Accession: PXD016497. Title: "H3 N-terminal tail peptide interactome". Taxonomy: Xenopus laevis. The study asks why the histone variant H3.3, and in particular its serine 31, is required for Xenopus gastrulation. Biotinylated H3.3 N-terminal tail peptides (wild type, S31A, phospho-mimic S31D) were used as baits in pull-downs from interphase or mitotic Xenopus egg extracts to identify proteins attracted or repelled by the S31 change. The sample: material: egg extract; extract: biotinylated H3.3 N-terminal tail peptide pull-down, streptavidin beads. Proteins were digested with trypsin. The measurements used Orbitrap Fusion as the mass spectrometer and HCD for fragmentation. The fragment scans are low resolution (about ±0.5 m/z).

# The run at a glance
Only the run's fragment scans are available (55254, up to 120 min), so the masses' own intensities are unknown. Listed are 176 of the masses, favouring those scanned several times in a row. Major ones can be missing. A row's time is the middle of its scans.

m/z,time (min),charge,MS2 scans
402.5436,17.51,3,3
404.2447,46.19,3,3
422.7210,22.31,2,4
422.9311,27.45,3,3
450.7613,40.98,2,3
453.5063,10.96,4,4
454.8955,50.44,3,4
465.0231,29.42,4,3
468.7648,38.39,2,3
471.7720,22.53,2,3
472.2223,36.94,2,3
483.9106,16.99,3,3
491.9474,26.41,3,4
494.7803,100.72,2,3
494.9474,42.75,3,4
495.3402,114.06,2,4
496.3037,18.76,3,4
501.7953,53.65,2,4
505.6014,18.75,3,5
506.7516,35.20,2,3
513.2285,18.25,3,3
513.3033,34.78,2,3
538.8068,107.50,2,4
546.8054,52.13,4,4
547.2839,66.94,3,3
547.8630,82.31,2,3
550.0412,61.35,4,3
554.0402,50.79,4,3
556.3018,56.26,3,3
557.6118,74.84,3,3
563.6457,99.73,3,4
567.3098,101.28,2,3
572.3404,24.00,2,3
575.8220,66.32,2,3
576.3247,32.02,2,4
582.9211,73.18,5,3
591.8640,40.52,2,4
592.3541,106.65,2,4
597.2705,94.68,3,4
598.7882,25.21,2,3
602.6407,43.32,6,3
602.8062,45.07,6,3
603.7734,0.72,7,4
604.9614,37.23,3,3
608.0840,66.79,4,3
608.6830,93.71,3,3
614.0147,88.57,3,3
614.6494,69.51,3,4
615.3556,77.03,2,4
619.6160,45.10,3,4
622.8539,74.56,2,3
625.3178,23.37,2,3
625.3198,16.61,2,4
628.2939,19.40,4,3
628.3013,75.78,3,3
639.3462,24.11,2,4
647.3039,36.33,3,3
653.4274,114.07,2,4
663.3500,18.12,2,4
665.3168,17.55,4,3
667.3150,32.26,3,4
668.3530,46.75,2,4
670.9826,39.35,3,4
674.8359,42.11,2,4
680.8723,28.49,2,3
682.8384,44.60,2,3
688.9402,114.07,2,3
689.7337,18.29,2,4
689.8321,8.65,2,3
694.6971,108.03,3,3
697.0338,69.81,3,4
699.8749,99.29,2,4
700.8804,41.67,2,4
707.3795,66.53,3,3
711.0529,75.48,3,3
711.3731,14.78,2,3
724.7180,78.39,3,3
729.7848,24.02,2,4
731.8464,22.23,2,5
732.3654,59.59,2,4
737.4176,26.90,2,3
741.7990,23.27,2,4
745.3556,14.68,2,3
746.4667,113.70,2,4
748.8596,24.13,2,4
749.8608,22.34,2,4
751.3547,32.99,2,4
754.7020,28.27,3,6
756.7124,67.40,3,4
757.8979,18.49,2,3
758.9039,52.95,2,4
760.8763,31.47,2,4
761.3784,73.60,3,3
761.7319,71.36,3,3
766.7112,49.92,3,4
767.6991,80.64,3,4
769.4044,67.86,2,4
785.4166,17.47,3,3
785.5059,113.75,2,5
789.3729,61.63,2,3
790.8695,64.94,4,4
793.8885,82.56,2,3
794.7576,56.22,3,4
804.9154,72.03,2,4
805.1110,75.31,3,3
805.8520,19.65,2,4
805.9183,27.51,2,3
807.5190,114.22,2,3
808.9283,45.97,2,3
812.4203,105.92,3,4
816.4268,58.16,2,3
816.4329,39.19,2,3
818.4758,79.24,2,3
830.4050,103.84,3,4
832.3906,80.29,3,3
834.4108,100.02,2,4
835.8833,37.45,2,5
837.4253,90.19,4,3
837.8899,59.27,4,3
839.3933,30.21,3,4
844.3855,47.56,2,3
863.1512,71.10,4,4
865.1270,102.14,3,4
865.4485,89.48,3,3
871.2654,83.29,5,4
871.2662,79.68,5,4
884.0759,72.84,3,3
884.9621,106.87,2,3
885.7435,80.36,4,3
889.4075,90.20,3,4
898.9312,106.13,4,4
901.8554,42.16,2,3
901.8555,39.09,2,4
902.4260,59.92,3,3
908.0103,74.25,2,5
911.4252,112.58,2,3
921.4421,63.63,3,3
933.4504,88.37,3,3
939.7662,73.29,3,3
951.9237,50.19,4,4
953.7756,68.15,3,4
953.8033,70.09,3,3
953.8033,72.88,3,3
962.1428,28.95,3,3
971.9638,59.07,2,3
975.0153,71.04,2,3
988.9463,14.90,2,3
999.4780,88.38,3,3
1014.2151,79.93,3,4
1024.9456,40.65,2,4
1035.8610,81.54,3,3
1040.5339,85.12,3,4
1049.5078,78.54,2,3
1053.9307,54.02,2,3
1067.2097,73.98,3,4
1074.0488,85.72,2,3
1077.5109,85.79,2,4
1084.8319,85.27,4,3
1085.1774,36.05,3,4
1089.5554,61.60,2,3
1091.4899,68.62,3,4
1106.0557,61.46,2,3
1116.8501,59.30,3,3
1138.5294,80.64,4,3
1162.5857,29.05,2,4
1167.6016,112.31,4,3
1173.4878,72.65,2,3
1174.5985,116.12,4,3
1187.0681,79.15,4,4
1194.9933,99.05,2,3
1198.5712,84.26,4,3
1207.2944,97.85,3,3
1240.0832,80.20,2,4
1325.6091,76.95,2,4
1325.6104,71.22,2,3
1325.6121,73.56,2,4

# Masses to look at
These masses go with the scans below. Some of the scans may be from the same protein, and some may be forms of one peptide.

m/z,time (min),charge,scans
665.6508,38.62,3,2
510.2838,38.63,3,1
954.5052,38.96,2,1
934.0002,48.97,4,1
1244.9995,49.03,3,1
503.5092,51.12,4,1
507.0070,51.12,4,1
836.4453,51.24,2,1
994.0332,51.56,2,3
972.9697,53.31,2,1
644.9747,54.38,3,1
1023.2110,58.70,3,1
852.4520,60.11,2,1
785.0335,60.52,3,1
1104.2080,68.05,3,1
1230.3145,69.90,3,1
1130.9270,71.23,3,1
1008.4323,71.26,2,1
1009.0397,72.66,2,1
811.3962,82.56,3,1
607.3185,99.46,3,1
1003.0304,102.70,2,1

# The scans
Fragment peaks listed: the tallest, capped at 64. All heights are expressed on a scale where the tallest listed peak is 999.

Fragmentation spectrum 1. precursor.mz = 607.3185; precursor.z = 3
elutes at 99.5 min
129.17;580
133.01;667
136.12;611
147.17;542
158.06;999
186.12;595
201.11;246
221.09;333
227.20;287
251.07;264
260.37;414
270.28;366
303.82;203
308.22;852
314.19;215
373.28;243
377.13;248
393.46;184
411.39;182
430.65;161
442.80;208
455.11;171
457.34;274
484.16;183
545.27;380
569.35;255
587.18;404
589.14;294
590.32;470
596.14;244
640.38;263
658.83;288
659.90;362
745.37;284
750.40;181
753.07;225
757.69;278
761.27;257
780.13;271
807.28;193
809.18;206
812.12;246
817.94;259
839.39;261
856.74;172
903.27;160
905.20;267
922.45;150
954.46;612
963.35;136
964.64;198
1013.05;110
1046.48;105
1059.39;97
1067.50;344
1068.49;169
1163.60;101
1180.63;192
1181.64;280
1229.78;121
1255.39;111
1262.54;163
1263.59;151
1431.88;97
Peptide call: NAFGLHLIDYMGDILK
Match confidence: 0.99
From: Condensin complex subunit 2 (ncaph, O13067)
Labelled peaks:
ion	m/z
y1-H2O	129.17
imm Y	136.12
y1	147.17
a2	158.06
b2	186.12
y2	260.37
y3	373.28
b7++	377.13
y5	545.27
b6	640.38
y14-H2O++	809.18
y14++	817.94
y7	839.39
y8	954.46
y9	1067.50
y9 isotope	1068.49
y10-NH3	1163.60
y10	1180.63

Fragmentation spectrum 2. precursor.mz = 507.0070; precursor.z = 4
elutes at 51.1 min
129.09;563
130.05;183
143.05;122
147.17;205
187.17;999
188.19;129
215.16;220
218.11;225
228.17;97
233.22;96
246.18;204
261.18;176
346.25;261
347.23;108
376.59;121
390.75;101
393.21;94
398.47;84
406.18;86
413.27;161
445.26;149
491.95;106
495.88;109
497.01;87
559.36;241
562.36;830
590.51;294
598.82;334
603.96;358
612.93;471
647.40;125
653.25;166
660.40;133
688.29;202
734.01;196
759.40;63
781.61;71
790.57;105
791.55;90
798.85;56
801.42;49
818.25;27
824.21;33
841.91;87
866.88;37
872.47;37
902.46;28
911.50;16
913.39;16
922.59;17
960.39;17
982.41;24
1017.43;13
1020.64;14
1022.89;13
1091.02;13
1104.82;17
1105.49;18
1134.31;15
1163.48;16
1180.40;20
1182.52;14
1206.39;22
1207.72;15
Peptide call: TITLEVEPSDTIENVKAK and a calcium ion in place of two protons (+37.947 Da), position not fixed by the fragments
Match confidence: 0.90
From: Polyubiquitin (P62972)
Labelled peaks:
ion	m/z
y1-H2O	129.09
y1	147.17
a2	187.17
b2	215.16
y2	218.11
y3	346.25
y4	445.26
b9-H2O++	495.88
y5	559.36
b10++	562.36
b11-H2O++	603.96
b11++	612.93
b12-H2O++	660.40
y6	688.29
b13++	734.01
y14++	798.85
y7	801.42
y8	902.46

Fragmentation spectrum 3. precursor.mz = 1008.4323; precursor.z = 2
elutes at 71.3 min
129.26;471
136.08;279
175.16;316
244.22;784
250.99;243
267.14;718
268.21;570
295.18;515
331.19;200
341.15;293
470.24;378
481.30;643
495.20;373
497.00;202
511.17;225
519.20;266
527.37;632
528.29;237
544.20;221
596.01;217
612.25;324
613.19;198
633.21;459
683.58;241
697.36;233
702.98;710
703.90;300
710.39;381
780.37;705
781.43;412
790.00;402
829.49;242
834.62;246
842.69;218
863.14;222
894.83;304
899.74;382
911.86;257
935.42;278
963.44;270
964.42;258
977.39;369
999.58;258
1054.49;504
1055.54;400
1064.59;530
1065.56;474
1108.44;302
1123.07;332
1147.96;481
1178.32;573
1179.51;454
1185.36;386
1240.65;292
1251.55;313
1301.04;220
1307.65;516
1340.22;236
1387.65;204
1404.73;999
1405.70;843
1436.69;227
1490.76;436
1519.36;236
Peptide call: MYSDDPENGNIFNCIQR
Match confidence: 0.99
From: Glutathione S-transferase 3, mitochondrial (mgst3.S, Q6DJQ1)
Labelled peaks:
ion	m/z
imm Y	136.08
y1	175.16
a2	267.14
b2	295.18
y4	519.20
b5	612.25
y5	633.21
y12++	702.98
y6	780.37
y6 isotope	781.43
b8-NH3	935.42
p-H2O++	999.58
y9	1064.59
y11	1307.65
y12-NH3	1387.65
y12	1404.73
y12 isotope	1405.70

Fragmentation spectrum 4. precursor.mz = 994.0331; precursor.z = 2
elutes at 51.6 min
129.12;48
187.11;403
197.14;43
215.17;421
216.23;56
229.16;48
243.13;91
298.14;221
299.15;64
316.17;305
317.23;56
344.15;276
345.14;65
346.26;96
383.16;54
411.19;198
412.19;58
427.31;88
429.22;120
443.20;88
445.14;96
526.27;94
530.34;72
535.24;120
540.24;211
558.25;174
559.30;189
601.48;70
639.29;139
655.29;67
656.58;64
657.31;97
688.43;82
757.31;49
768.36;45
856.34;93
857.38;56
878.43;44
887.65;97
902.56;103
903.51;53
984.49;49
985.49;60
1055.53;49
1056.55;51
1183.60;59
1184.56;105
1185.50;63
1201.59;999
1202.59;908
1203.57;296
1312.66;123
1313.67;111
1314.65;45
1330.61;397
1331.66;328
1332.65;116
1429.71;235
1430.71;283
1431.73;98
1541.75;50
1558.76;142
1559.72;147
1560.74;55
Relative to scan 2, this peptide measures about 37.95 Da lighter. Recurring here: that scan's b2, y3, y4, y5, y6 and y8.
Peptide call: TITLEVEPSDTIENVKAK
Match confidence: 0.99
From: Polyubiquitin (P62972)
Labelled peaks:
ion	m/z
y1-H2O	129.12
a2	187.11
b2-H2O	197.14
b2	215.17
b3-H2O	298.14
b3	316.17
y3	346.26
b4-H2O	411.19
y4-H2O	427.31
b4	429.22
y4	445.14
a5	530.34
b5-H2O	540.24
b5	558.25
y5	559.30
y11++	601.48
b6-H2O	639.29
b6	657.31
y6	688.43
b7-H2O	768.36
y8	902.56
y8 isotope	903.51
y11-H2O	1183.60
y11-NH3	1184.56
y11-NH3 isotope	1185.50
y11	1201.59
y11 isotope	1202.59
y12-H2O	1312.66
y12-H2O isotope	1313.67
y12	1330.61
y12 isotope	1331.66
y13	1429.71
y14-NH3	1541.75
y14	1558.76
y14 isotope	1559.72

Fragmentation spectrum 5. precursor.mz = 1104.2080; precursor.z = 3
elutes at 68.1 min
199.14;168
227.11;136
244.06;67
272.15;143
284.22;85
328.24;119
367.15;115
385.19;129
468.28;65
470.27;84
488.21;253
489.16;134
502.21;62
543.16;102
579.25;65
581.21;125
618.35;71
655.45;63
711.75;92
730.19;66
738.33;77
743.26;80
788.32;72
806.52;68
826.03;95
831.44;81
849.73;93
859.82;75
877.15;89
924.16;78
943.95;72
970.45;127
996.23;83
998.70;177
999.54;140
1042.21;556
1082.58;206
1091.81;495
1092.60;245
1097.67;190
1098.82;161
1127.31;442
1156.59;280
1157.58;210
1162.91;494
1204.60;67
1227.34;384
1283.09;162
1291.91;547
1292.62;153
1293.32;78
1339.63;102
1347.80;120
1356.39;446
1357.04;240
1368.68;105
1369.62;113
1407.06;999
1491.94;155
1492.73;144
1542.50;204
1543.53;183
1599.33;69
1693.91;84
Peptide call: not identified

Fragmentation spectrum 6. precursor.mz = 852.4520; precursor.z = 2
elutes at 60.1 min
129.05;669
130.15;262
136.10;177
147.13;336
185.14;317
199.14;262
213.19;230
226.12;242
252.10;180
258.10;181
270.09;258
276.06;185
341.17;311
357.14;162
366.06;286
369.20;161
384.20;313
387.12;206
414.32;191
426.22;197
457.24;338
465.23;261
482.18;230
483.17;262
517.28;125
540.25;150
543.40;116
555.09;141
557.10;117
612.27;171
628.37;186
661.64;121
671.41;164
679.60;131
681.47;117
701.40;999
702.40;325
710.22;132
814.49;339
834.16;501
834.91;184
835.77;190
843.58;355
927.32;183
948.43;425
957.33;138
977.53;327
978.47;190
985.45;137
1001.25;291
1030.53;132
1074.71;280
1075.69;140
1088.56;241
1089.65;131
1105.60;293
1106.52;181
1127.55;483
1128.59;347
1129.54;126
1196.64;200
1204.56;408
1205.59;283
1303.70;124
Peptide call: QNGTVVQYLPSLQEK
Match confidence: 0.99
From: Nuclear pore complex protein Nup214 (nup214.L, Q9PVZ2)
Labelled peaks:
ion	m/z
y1-H2O	129.05
imm Y	136.10
y1	147.13
b2-NH3	226.12
y2	276.06
b4-NH3	384.20
b5-H2O	482.18
b5-NH3	483.17
y4	517.28
y6	701.40
y6 isotope	702.40
y7	814.49
p-H2O++	843.58
y8	977.53
y8 isotope	978.47
b9-H2O	985.45
y9-NH3	1088.56
y9-NH3 isotope	1089.65
y9	1105.60
y9 isotope	1106.52
y10	1204.56
y10 isotope	1205.59
y11	1303.70

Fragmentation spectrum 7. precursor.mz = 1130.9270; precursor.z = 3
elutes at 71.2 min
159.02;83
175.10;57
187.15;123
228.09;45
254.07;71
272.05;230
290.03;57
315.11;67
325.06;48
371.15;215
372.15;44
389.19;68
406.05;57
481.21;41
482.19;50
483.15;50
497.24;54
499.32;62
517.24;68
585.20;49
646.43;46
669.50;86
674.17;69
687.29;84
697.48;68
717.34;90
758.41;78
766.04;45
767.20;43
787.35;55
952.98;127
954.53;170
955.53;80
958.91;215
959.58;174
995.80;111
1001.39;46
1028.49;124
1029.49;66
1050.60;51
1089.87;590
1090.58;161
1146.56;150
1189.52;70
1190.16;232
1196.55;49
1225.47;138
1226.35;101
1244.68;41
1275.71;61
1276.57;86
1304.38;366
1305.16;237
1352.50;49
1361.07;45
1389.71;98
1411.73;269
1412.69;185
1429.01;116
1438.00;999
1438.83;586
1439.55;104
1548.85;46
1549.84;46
Peptide call: TTSVQPGLGTASLPFQSGLHPATSTPVAPSQSIR
Match confidence: 0.99
From: Nuclear pore complex protein Nup214 (nup214.L, Q9PVZ2)
Labelled peaks:
ion	m/z
b3-H2O	272.05
b3	290.03
b4-H2O	371.15
b4-H2O isotope	372.15
b4	389.19
b5-H2O	499.32
b5	517.24
y6-H2O	669.50
y6	687.29
y7	758.41
y9	954.53
y9 isotope	955.53
y21++	1089.87
y22++	1146.56
y23++	1189.52
b13-NH3	1196.55
y24++	1225.47
y25++	1275.71
y26++	1304.38
y27++	1361.07
y28++	1389.71
y14	1411.73
y14 isotope	1412.69
y29-H2O++	1429.01
y29++	1438.00
y15	1548.85
y15 isotope	1549.84

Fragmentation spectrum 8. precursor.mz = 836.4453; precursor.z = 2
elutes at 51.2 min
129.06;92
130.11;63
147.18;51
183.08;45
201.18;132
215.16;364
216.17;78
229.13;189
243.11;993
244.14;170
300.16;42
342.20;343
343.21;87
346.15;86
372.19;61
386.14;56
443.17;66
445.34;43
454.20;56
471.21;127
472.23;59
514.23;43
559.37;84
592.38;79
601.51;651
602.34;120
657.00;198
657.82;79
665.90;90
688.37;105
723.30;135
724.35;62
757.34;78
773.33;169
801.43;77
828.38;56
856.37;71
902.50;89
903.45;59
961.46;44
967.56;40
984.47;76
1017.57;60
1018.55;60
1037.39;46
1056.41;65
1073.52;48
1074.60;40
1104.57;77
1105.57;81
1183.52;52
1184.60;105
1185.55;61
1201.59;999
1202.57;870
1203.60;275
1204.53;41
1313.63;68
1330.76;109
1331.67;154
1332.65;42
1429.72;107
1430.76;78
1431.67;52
Compared with scan 4, the neutral mass is about 315.18 Da lighter. The peaks in common include scan 4's y4, y5, y6, y8, y11, y11++, y12 and y13. Moved by the same mass: scan 4's b5 to 243.11 (b2 here), b6 to 342.20 (b3 here).
Peptide call: LEVEPSDTIENVKAK
Match confidence: 0.99
From: Polyubiquitin (P62972)
Labelled peaks:
ion	m/z
y1-H2O	129.06
y1	147.18
y2-NH3	201.18
a2	215.16
b2	243.11
b3	342.20
y3	346.15
a4	443.17
y4	445.34
b4-NH3	454.20
b4	471.21
y5	559.37
y11-H2O++	592.38
y11++	601.51
y12-H2O++	657.00
y12++	665.90
y6	688.37
y7	801.43
y8	902.50
y8 isotope	903.45
b9	984.47
y9	1017.57
y10	1104.57
y11-H2O	1183.52
y11-NH3	1184.60
y11-NH3 isotope	1185.55
y11	1201.59
y11 isotope	1202.57
y12-NH3	1313.63
y12	1330.76
y13	1429.72
y13 isotope	1430.76

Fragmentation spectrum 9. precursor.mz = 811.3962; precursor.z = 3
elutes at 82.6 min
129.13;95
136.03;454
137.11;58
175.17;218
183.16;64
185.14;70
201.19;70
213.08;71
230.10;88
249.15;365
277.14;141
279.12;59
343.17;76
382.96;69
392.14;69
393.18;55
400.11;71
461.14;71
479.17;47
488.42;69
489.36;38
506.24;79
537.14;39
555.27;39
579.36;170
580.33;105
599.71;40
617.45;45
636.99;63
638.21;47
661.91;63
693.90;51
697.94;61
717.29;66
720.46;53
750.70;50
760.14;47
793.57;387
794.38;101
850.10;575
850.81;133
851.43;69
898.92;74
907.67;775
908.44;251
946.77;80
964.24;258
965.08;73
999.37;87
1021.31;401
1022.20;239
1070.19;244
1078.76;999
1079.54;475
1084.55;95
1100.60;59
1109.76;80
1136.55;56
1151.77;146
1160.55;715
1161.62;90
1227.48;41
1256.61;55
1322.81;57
Peptide call: IYDNLDISIIDRGESFYQDR
Match confidence: 0.90
From: Arginine--tRNA ligase, cytoplasmic (rars1.S, A0A1L8GVE9)
Labelled peaks:
ion	m/z
imm Y	136.03
y1	175.17
a2	249.15
b2	277.14
b3	392.14
y3-H2O	400.11
b4	506.24
y9++	579.36
b6-NH3	717.29
y13++	793.57
y14++	850.10
y15++	907.67
y16++	964.24
b17-H2O++ or b17-NH3++	999.37
y17++	1021.31
y18++	1078.76

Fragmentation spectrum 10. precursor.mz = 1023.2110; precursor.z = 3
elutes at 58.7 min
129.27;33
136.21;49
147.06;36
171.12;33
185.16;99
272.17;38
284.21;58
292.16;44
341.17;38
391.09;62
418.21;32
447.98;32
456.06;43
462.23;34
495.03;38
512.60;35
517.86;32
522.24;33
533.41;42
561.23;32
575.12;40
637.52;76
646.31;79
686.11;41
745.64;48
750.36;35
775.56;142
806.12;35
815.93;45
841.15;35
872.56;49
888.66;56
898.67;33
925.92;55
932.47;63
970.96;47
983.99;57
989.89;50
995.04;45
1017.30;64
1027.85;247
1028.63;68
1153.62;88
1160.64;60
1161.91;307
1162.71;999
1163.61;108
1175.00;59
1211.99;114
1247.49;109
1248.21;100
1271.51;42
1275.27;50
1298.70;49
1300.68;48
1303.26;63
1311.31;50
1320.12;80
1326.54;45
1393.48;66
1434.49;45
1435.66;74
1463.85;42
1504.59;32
Peptide call: AIVYQAVPGDLPTQDTKPTEAYRPPALR
Match confidence: 0.90
From: Eukaryotic translation initiation factor 2A (eif2a.L, A0A1L8GAF3)
Labelled peaks:
ion	m/z
imm Y	136.21
b2	185.16
b3	284.21
y3-H2O	341.17
b6	646.31
y21+++ or b15-H2O++	775.56
y7	872.56
y17++	970.96
y18++	1027.85
y21++	1161.91
y22++	1211.99
y23++	1247.49
y24++	1311.31

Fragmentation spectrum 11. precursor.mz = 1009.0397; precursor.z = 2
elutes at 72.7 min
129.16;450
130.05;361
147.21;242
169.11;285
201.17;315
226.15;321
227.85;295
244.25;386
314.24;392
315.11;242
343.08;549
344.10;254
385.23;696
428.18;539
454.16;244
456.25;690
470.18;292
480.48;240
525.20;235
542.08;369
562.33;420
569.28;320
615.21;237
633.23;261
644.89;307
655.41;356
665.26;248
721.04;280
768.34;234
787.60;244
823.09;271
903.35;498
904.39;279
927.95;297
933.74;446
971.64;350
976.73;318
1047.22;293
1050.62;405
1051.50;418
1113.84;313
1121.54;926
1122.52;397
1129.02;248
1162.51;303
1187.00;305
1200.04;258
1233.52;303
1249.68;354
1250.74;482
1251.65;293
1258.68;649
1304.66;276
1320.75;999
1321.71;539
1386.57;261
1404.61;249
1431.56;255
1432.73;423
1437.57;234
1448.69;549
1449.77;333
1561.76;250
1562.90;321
Peptide call: AAAELLQAQAFGNVANTSLK
Match confidence: 0.99
From: Septin (septin10.L, Q4KLU9)
Labelled peaks:
ion	m/z
y1-H2O	129.16
y1	147.21
b4	343.08
b5	456.25
y5	562.33
b6	569.28
y6-H2O	615.21
y6	633.23
b8	768.34
y9	903.35
y9 isotope	904.39
y10	1050.62
y11	1121.54
y11 isotope	1122.52
y12	1249.68
y13	1320.75
y13 isotope	1321.71
b15-H2O	1437.57
y14	1448.69
y14 isotope	1449.77
y15	1561.76

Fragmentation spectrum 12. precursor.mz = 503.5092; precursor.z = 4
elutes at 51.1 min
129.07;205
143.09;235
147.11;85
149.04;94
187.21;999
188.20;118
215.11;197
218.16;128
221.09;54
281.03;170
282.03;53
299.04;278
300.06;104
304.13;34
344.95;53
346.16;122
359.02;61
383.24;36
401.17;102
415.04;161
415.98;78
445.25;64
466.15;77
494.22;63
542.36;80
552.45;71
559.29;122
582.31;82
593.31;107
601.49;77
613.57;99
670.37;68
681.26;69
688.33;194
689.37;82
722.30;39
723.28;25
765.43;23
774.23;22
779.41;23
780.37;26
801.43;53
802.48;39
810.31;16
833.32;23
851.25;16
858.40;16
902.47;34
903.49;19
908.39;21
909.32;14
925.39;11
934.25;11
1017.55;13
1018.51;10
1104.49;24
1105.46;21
Compared with scan 4, the neutral mass is about 23.96 Da heavier. Recurring here: scan 4's b2, y3, y4, y5, y6, y8 and y11++. Shifted by that mass: scan 4's b5 to 582.31, b6 to 681.26.
Peptide call: TITLEVEPSDTIENVKAK with an aluminium ion in place of three protons (+23.958 Da) (unlocalised)
Match confidence: 0.90
From: Polyubiquitin (P62972)
Labelled peaks:
ion	m/z
y1-H2O	129.07
y1	147.11
a2	187.21
b2	215.11
y2	218.16
y3	346.16
y4	445.25
y5-NH3	542.36
y5	559.29
b5	582.31
y11++	601.49
y6-H2O	670.37
b6	681.26
y6	688.33
y6 isotope	689.37
y7	801.43
b7	810.31
b15++	833.32
y8	902.47
y8 isotope	903.49
y9	1017.55
y9 isotope	1018.51
y10	1104.49
y10 isotope	1105.46

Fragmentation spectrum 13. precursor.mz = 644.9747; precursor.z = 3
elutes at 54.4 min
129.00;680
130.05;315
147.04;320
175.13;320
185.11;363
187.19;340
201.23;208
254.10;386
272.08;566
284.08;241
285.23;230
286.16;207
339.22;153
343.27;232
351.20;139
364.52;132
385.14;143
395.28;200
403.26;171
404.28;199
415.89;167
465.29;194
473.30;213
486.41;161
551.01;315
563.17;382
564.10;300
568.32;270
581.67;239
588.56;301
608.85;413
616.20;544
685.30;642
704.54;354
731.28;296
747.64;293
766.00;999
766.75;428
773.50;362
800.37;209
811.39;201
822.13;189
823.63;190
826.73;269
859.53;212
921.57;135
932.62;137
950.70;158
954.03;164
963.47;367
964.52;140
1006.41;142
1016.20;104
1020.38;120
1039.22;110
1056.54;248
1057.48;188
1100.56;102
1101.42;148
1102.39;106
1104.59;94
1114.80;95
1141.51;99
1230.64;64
Peptide call: STTLPADFHYDPDNIAR
Match confidence: 0.99
From: Condensin complex subunit 2 (ncaph, O13067)
Labelled peaks:
ion	m/z
y1	175.13
b3-H2O	272.08
y6++	343.27
b4-H2O	385.14
b4	403.26
y4	473.30
y9++	551.01
y5	588.56
y16+++	616.20
y6	685.30
b13++	731.28
y13++	766.00
y7	800.37
y8	963.47
y8 isotope	964.52
y9	1100.56

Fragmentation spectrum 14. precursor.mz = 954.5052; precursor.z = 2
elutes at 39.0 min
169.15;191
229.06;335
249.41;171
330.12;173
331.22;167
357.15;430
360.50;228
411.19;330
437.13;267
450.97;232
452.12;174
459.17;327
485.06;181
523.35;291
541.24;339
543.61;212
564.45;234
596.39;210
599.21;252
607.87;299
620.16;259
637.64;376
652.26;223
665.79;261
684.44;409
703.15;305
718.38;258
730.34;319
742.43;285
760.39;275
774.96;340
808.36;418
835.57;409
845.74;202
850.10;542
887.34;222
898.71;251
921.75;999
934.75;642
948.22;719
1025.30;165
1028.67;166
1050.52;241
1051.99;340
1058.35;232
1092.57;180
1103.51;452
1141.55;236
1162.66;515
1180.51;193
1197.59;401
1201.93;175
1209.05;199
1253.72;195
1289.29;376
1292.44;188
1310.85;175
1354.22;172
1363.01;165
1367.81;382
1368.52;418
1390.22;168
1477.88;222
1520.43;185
Peptide call: NNQALGIGSGSTIVHAVNR
Match confidence: 0.99
From: Ribose-5-phosphate isomerase (XELAEV_18004985mg, A0A974I2S1)
Labelled peaks:
ion	m/z
b2	229.06
b3	357.15
b4-NH3	411.19
y4	459.17
b5-H2O	523.35
b5	541.24
y5	596.39
y12++	599.21
y14++	684.44
y7	808.36
y12-NH3	1180.51
y12	1197.59
y14	1367.81

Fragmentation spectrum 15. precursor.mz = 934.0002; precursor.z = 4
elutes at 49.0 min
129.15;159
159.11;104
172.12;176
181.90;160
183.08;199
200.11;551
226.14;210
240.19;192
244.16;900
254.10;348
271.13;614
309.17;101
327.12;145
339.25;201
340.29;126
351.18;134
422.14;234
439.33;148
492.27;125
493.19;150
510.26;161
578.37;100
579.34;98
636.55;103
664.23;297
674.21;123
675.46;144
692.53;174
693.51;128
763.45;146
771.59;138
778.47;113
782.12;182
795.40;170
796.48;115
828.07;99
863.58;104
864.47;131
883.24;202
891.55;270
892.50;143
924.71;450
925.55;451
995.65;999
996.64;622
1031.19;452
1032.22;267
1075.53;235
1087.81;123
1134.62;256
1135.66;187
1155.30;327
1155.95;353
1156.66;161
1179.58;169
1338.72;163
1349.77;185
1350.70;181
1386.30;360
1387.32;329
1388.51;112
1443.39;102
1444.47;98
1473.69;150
Peptide call: QAAPAAPLKNPPASASSIAPQTWQGSAPNKPAAQAIPK
Match confidence: 0.90
From: Nuclear pore complex protein Nup214 (nup214.L, Q9PVZ2)
Labelled peaks:
ion	m/z
y1-H2O	129.15
imm W	159.11
a2	172.12
b2-NH3	183.08
b2	200.11
y2-H2O	226.14
y2	244.16
b3-NH3	254.10
b3	271.13
y3-H2O	339.25
b4-NH3	351.18
b5-NH3	422.14
b5	439.33
b6-H2O	492.27
b6-NH3	493.19
b6	510.26
y19+++	664.23
y14++	675.46
y8-NH3	778.47
y8	795.40
b19-H2O++	863.58
y17++	883.24
y28+++	924.71
y19++	995.65
y20++	1031.19
y32+++	1075.53
y21++	1087.81
y11	1134.62
y11 isotope	1135.66
y35+++	1155.30
b12	1156.66
y14	1349.77
y14 isotope	1350.70
y28++	1386.30
y29++	1443.39

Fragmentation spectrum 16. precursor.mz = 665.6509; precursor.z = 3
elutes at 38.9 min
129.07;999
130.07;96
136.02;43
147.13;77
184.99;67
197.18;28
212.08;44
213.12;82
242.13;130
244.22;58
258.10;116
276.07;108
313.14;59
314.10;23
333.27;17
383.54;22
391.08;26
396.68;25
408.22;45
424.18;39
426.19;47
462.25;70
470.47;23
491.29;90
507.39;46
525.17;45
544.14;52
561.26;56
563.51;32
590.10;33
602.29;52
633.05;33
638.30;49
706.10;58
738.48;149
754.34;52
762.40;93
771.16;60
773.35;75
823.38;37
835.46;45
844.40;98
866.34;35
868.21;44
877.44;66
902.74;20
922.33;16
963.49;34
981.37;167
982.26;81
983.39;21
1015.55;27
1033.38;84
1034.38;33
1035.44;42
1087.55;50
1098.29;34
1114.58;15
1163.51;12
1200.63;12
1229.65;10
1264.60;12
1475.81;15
Peptide call: QEPVCRCLAGFAGQRCEK
Match confidence: 0.90
From: Slit homolog 3 protein (LOC108712410, A0A8J1MT97)
Labelled peaks:
ion	m/z
y1-H2O	129.07
y1	147.13
b2	258.10
y2	276.07
a4	426.19
b12++	638.30
y14-H2O++	762.40
y7-H2O	773.35

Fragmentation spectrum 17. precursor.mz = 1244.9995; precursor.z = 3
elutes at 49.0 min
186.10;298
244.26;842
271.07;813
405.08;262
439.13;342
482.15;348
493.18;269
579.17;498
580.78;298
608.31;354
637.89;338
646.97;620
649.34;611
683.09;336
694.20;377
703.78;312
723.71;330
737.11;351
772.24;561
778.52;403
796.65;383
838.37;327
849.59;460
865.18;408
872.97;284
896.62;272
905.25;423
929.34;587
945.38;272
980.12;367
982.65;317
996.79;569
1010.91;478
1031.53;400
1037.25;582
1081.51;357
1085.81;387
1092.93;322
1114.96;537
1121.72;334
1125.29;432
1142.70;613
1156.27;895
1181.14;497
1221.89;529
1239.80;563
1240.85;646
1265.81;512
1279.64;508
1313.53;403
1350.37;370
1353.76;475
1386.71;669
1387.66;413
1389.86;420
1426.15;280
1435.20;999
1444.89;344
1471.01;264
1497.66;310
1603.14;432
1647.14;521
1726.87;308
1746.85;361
Same neutral mass as scan 15, in a different charge state and at about the same time. Shared peaks include that scan's b3, b5 and y28++.
Peptide call: QAAPAAPLKNPPASASSIAPQTWQGSAPNKPAAQAIPK
Match confidence: 0.85
From: Nuclear pore complex protein Nup214 (nup214.L, Q9PVZ2)
Labelled peaks:
ion	m/z
b3	271.07
b5	439.13
b6-NH3	493.18
b19++	872.97
b10-NH3	945.38
b30+++	980.12
y10	1037.25
y28++	1386.71

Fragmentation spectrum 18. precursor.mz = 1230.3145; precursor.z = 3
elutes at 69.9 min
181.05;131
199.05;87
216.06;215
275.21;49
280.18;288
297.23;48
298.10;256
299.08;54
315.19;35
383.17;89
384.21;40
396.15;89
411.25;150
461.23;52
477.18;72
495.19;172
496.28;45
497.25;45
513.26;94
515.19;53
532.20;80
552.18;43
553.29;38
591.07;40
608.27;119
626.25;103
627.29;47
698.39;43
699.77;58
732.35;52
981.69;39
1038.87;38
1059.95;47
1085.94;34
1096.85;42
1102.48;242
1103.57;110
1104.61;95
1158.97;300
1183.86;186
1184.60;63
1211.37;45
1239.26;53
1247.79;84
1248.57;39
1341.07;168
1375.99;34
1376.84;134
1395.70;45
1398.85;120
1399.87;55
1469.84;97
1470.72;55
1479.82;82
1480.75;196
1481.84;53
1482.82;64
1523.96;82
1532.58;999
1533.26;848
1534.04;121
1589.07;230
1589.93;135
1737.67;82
Peptide call: SQPTVLPSQASVQPNRPFAVDAPQAPSSVSIASVQK
Match confidence: 0.90
From: a variant or close relative of Nuclear pore complex protein Nup214 (nup214.L, Q9PVZ2)
Labelled peaks:
ion	m/z
b2-NH3	199.05
b2	216.06
y2	275.21
b4-H2O	396.15
y4	461.23
b5-H2O	495.19
b5	513.26
y5-NH3	515.19
y5	532.20
b6-H2O	608.27
b6	626.25
y14++	699.77
y7	732.35
y11	1102.48
y11 isotope	1103.57
y34+++	1158.97
y23++	1183.86
y24++	1247.79
y26++	1341.07
y14	1398.85
y14 isotope	1399.87
y15	1469.84
y15 isotope	1470.72
y30++	1532.58
y31++	1589.07
y34++	1737.67

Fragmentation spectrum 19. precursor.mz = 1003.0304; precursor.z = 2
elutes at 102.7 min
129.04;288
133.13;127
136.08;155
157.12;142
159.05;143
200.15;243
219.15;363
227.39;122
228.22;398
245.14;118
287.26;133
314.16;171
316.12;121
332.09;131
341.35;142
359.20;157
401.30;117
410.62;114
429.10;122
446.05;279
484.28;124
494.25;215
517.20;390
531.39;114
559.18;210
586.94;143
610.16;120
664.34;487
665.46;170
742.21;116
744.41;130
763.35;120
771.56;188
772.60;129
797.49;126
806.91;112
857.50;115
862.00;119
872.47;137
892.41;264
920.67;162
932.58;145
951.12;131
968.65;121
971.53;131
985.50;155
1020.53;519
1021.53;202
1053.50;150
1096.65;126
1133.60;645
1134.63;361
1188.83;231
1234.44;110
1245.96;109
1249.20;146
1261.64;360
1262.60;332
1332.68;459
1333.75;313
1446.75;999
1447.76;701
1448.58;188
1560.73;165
Peptide call: SMININAQLQEVFGTAIR
Match confidence: 0.99
From: Arginine--tRNA ligase, cytoplasmic (rars1.S, A0A1L8GVE9)
Labelled peaks:
ion	m/z
y1-H2O	157.12
b2	219.15
b3-H2O	314.16
b3	332.09
y3	359.20
b4-NH3	429.10
b4	446.05
y5	517.20
b5	559.18
y6	664.34
y6 isotope	665.46
b7	744.41
y7	763.35
y14-H2O++	771.56
b8	872.47
y8	892.41
b9	985.50
y9	1020.53
y9 isotope	1021.53
y10	1133.60
y10 isotope	1134.63
y11	1261.64
y11 isotope	1262.60
y12	1332.68
y12 isotope	1333.75
y13	1446.75
y13 isotope	1447.76

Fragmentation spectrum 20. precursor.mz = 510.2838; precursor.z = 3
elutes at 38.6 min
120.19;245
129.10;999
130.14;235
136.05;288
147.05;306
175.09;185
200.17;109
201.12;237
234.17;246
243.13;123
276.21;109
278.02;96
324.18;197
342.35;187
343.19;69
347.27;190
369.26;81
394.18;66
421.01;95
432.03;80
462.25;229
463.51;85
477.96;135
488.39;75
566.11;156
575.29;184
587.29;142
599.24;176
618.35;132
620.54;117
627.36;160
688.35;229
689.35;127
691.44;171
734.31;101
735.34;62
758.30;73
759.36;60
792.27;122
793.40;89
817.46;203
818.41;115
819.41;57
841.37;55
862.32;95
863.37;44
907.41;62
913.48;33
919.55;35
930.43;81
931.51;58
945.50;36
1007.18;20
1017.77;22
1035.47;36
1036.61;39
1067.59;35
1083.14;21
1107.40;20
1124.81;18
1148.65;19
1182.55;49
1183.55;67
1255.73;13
Peptide call: FKEGHLEIIDISK
Match confidence: 0.99
From: Glutaredoxin-1 (XELAEV_18008060mg, A0A974E3Z5)
Labelled peaks:
ion	m/z
y1-H2O	129.10
y1	147.05
y2	234.17
b2	276.21
y3	347.27
b7++	421.01
y4 or b4	462.25
b8++	477.96
y5	575.29
b5	599.24
y11-H2O++	618.35
y11++	627.36
y6	688.35
y6 isotope	689.35
y12++	691.44
y7	817.46
y7 isotope	818.41
b7	841.37
y8-NH3	913.48
y8	930.43
y8 isotope	931.51
b10	1182.55

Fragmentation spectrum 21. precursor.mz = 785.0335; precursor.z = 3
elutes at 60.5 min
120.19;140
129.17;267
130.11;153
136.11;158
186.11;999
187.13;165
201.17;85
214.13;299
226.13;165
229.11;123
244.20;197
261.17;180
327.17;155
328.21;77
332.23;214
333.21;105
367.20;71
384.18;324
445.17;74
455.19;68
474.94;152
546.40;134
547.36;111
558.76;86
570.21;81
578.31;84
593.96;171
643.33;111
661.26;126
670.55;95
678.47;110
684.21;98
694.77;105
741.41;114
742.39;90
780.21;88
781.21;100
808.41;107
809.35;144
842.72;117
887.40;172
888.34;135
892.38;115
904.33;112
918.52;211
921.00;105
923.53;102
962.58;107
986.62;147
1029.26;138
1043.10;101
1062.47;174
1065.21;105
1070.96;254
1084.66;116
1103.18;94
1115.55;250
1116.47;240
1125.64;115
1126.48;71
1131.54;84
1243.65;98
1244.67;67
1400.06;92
Peptide call: NVNNEVHFFENSNFDTIANK
Match confidence: 0.99
From: Eukaryotic translation initiation factor 2A (eif2a.L, A0A1L8GAF3)
Labelled peaks:
ion	m/z
imm F	120.19
y1-H2O	129.17
a2	186.11
b2	214.13
y2-NH3	244.20
y2	261.17
y3	332.23
y4	445.17
y5	546.40
y6-H2O	643.33
y6	661.26
y7	808.41
y14++	842.72
y15++	892.38
b15++ or y8-H2O	904.33
y18++	1070.96

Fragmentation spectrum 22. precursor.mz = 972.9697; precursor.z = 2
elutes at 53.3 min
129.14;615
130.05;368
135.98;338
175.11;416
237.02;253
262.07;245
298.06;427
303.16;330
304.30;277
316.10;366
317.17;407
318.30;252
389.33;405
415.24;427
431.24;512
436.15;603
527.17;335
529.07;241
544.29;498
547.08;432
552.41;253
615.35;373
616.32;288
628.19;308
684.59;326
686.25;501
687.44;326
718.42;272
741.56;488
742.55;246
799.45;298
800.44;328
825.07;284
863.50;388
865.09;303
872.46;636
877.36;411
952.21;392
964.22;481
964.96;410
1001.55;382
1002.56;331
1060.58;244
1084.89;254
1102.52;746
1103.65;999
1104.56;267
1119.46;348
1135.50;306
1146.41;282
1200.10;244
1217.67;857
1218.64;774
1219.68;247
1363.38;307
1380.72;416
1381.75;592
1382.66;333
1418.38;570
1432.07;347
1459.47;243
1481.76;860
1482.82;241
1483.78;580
Peptide call: SDGGFTYDTSDLAALKQR
Match confidence: 0.99
From: Arginine--tRNA ligase, cytoplasmic (rars1.S, A0A1L8GVE9)
Labelled peaks:
ion	m/z
imm Y	135.98
y1 or a2	175.11
y2	303.16
b4	317.17
y3	431.24
a5	436.15
y4	544.29
y5	615.35
y13++	741.56
y7	799.45
p-H2O++	964.22
y9	1001.55
y10	1102.52
b11	1146.41
y11	1217.67
y11 isotope	1218.64
y12	1380.72
y13	1481.76
y13 isotope	1482.82

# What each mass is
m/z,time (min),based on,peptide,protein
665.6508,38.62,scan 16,QEPVCRCLAGFAGQRCEK,Slit homolog 3 protein (A0A8J1MT97)
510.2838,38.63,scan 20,FKEGHLEIIDISK,Glutaredoxin-1 (A0A974E3Z5)
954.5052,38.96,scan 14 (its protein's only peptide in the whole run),NNQALGIGSGSTIVHAVNR,Ribose-5-phosphate isomerase (A0A974I2S1) (rests on one peptide)
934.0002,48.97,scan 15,QAAPAAPLKNPPASASSIAPQTWQGSAPNKPAAQAIPK,nup214.L
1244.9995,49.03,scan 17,QAAPAAPLKNPPASASSIAPQTWQGSAPNKPAAQAIPK,nup214.L
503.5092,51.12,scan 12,TITLEVEPSDTIENVKAK + an aluminium ion in place of three protons (+23.958 Da) (site open),Polyubiquitin (P62972)
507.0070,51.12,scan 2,TITLEVEPSDTIENVKAK + a calcium ion in place of two protons (+37.947 Da) (site open),Polyubiquitin (P62972)
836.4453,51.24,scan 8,LEVEPSDTIENVKAK,Polyubiquitin (P62972)
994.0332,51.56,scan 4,TITLEVEPSDTIENVKAK,Polyubiquitin (P62972)
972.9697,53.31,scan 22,SDGGFTYDTSDLAALKQR,rars1.S
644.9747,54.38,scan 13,STTLPADFHYDPDNIAR,ncaph
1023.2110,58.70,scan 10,AIVYQAVPGDLPTQDTKPTEAYRPPALR,eif2a.L
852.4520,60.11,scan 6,QNGTVVQYLPSLQEK,nup214.L
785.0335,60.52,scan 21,NVNNEVHFFENSNFDTIANK,eif2a.L
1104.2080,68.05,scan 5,unassigned,-
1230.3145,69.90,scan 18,SQPTVLPSQASVQPNRPFAVDAPQAPSSVSIASVQK,a variant or close relative of nup214.L
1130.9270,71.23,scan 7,TTSVQPGLGTASLPFQSGLHPATSTPVAPSQSIR,nup214.L
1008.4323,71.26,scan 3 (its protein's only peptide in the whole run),MYSDDPENGNIFNCIQR,mgst3.S (rests on one peptide)
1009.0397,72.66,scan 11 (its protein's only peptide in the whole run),AAAELLQAQAFGNVANTSLK,septin10.L (rests on one peptide)
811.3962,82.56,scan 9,IYDNLDISIIDRGESFYQDR,rars1.S
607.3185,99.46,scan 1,NAFGLHLIDYMGDILK,ncaph
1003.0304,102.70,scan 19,SMININAQLQEVFGTAIR,rars1.S

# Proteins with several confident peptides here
- Scans 1 and 13: 2 peptides of Condensin complex subunit 2 (ncaph, O13067). These scans cover residues 117-132 and 487-503 of its 699 residues.
- Scans 2, 4, 8 and 12: 2 peptides of Polyubiquitin (P62972). These scans cover residues 27-44 of its 167 residues.
- Scans 6, 7, 15, 17 and 18: 4 peptides of Nuclear pore complex protein Nup214 (nup214.L, Q9PVZ2) or of its close relatives.
- Scans 9, 19 and 22: 3 peptides of Arginine--tRNA ligase, cytoplasmic (rars1.S, A0A1L8GVE9). These scans cover residues 72-89, 322-341 and 378-395 of its 660 residues.
- Scans 10 and 21: 2 peptides of Eukaryotic translation initiation factor 2A (eif2a.L, A0A1L8GAF3). These scans cover residues 145-164 and 425-452 of its 580 residues.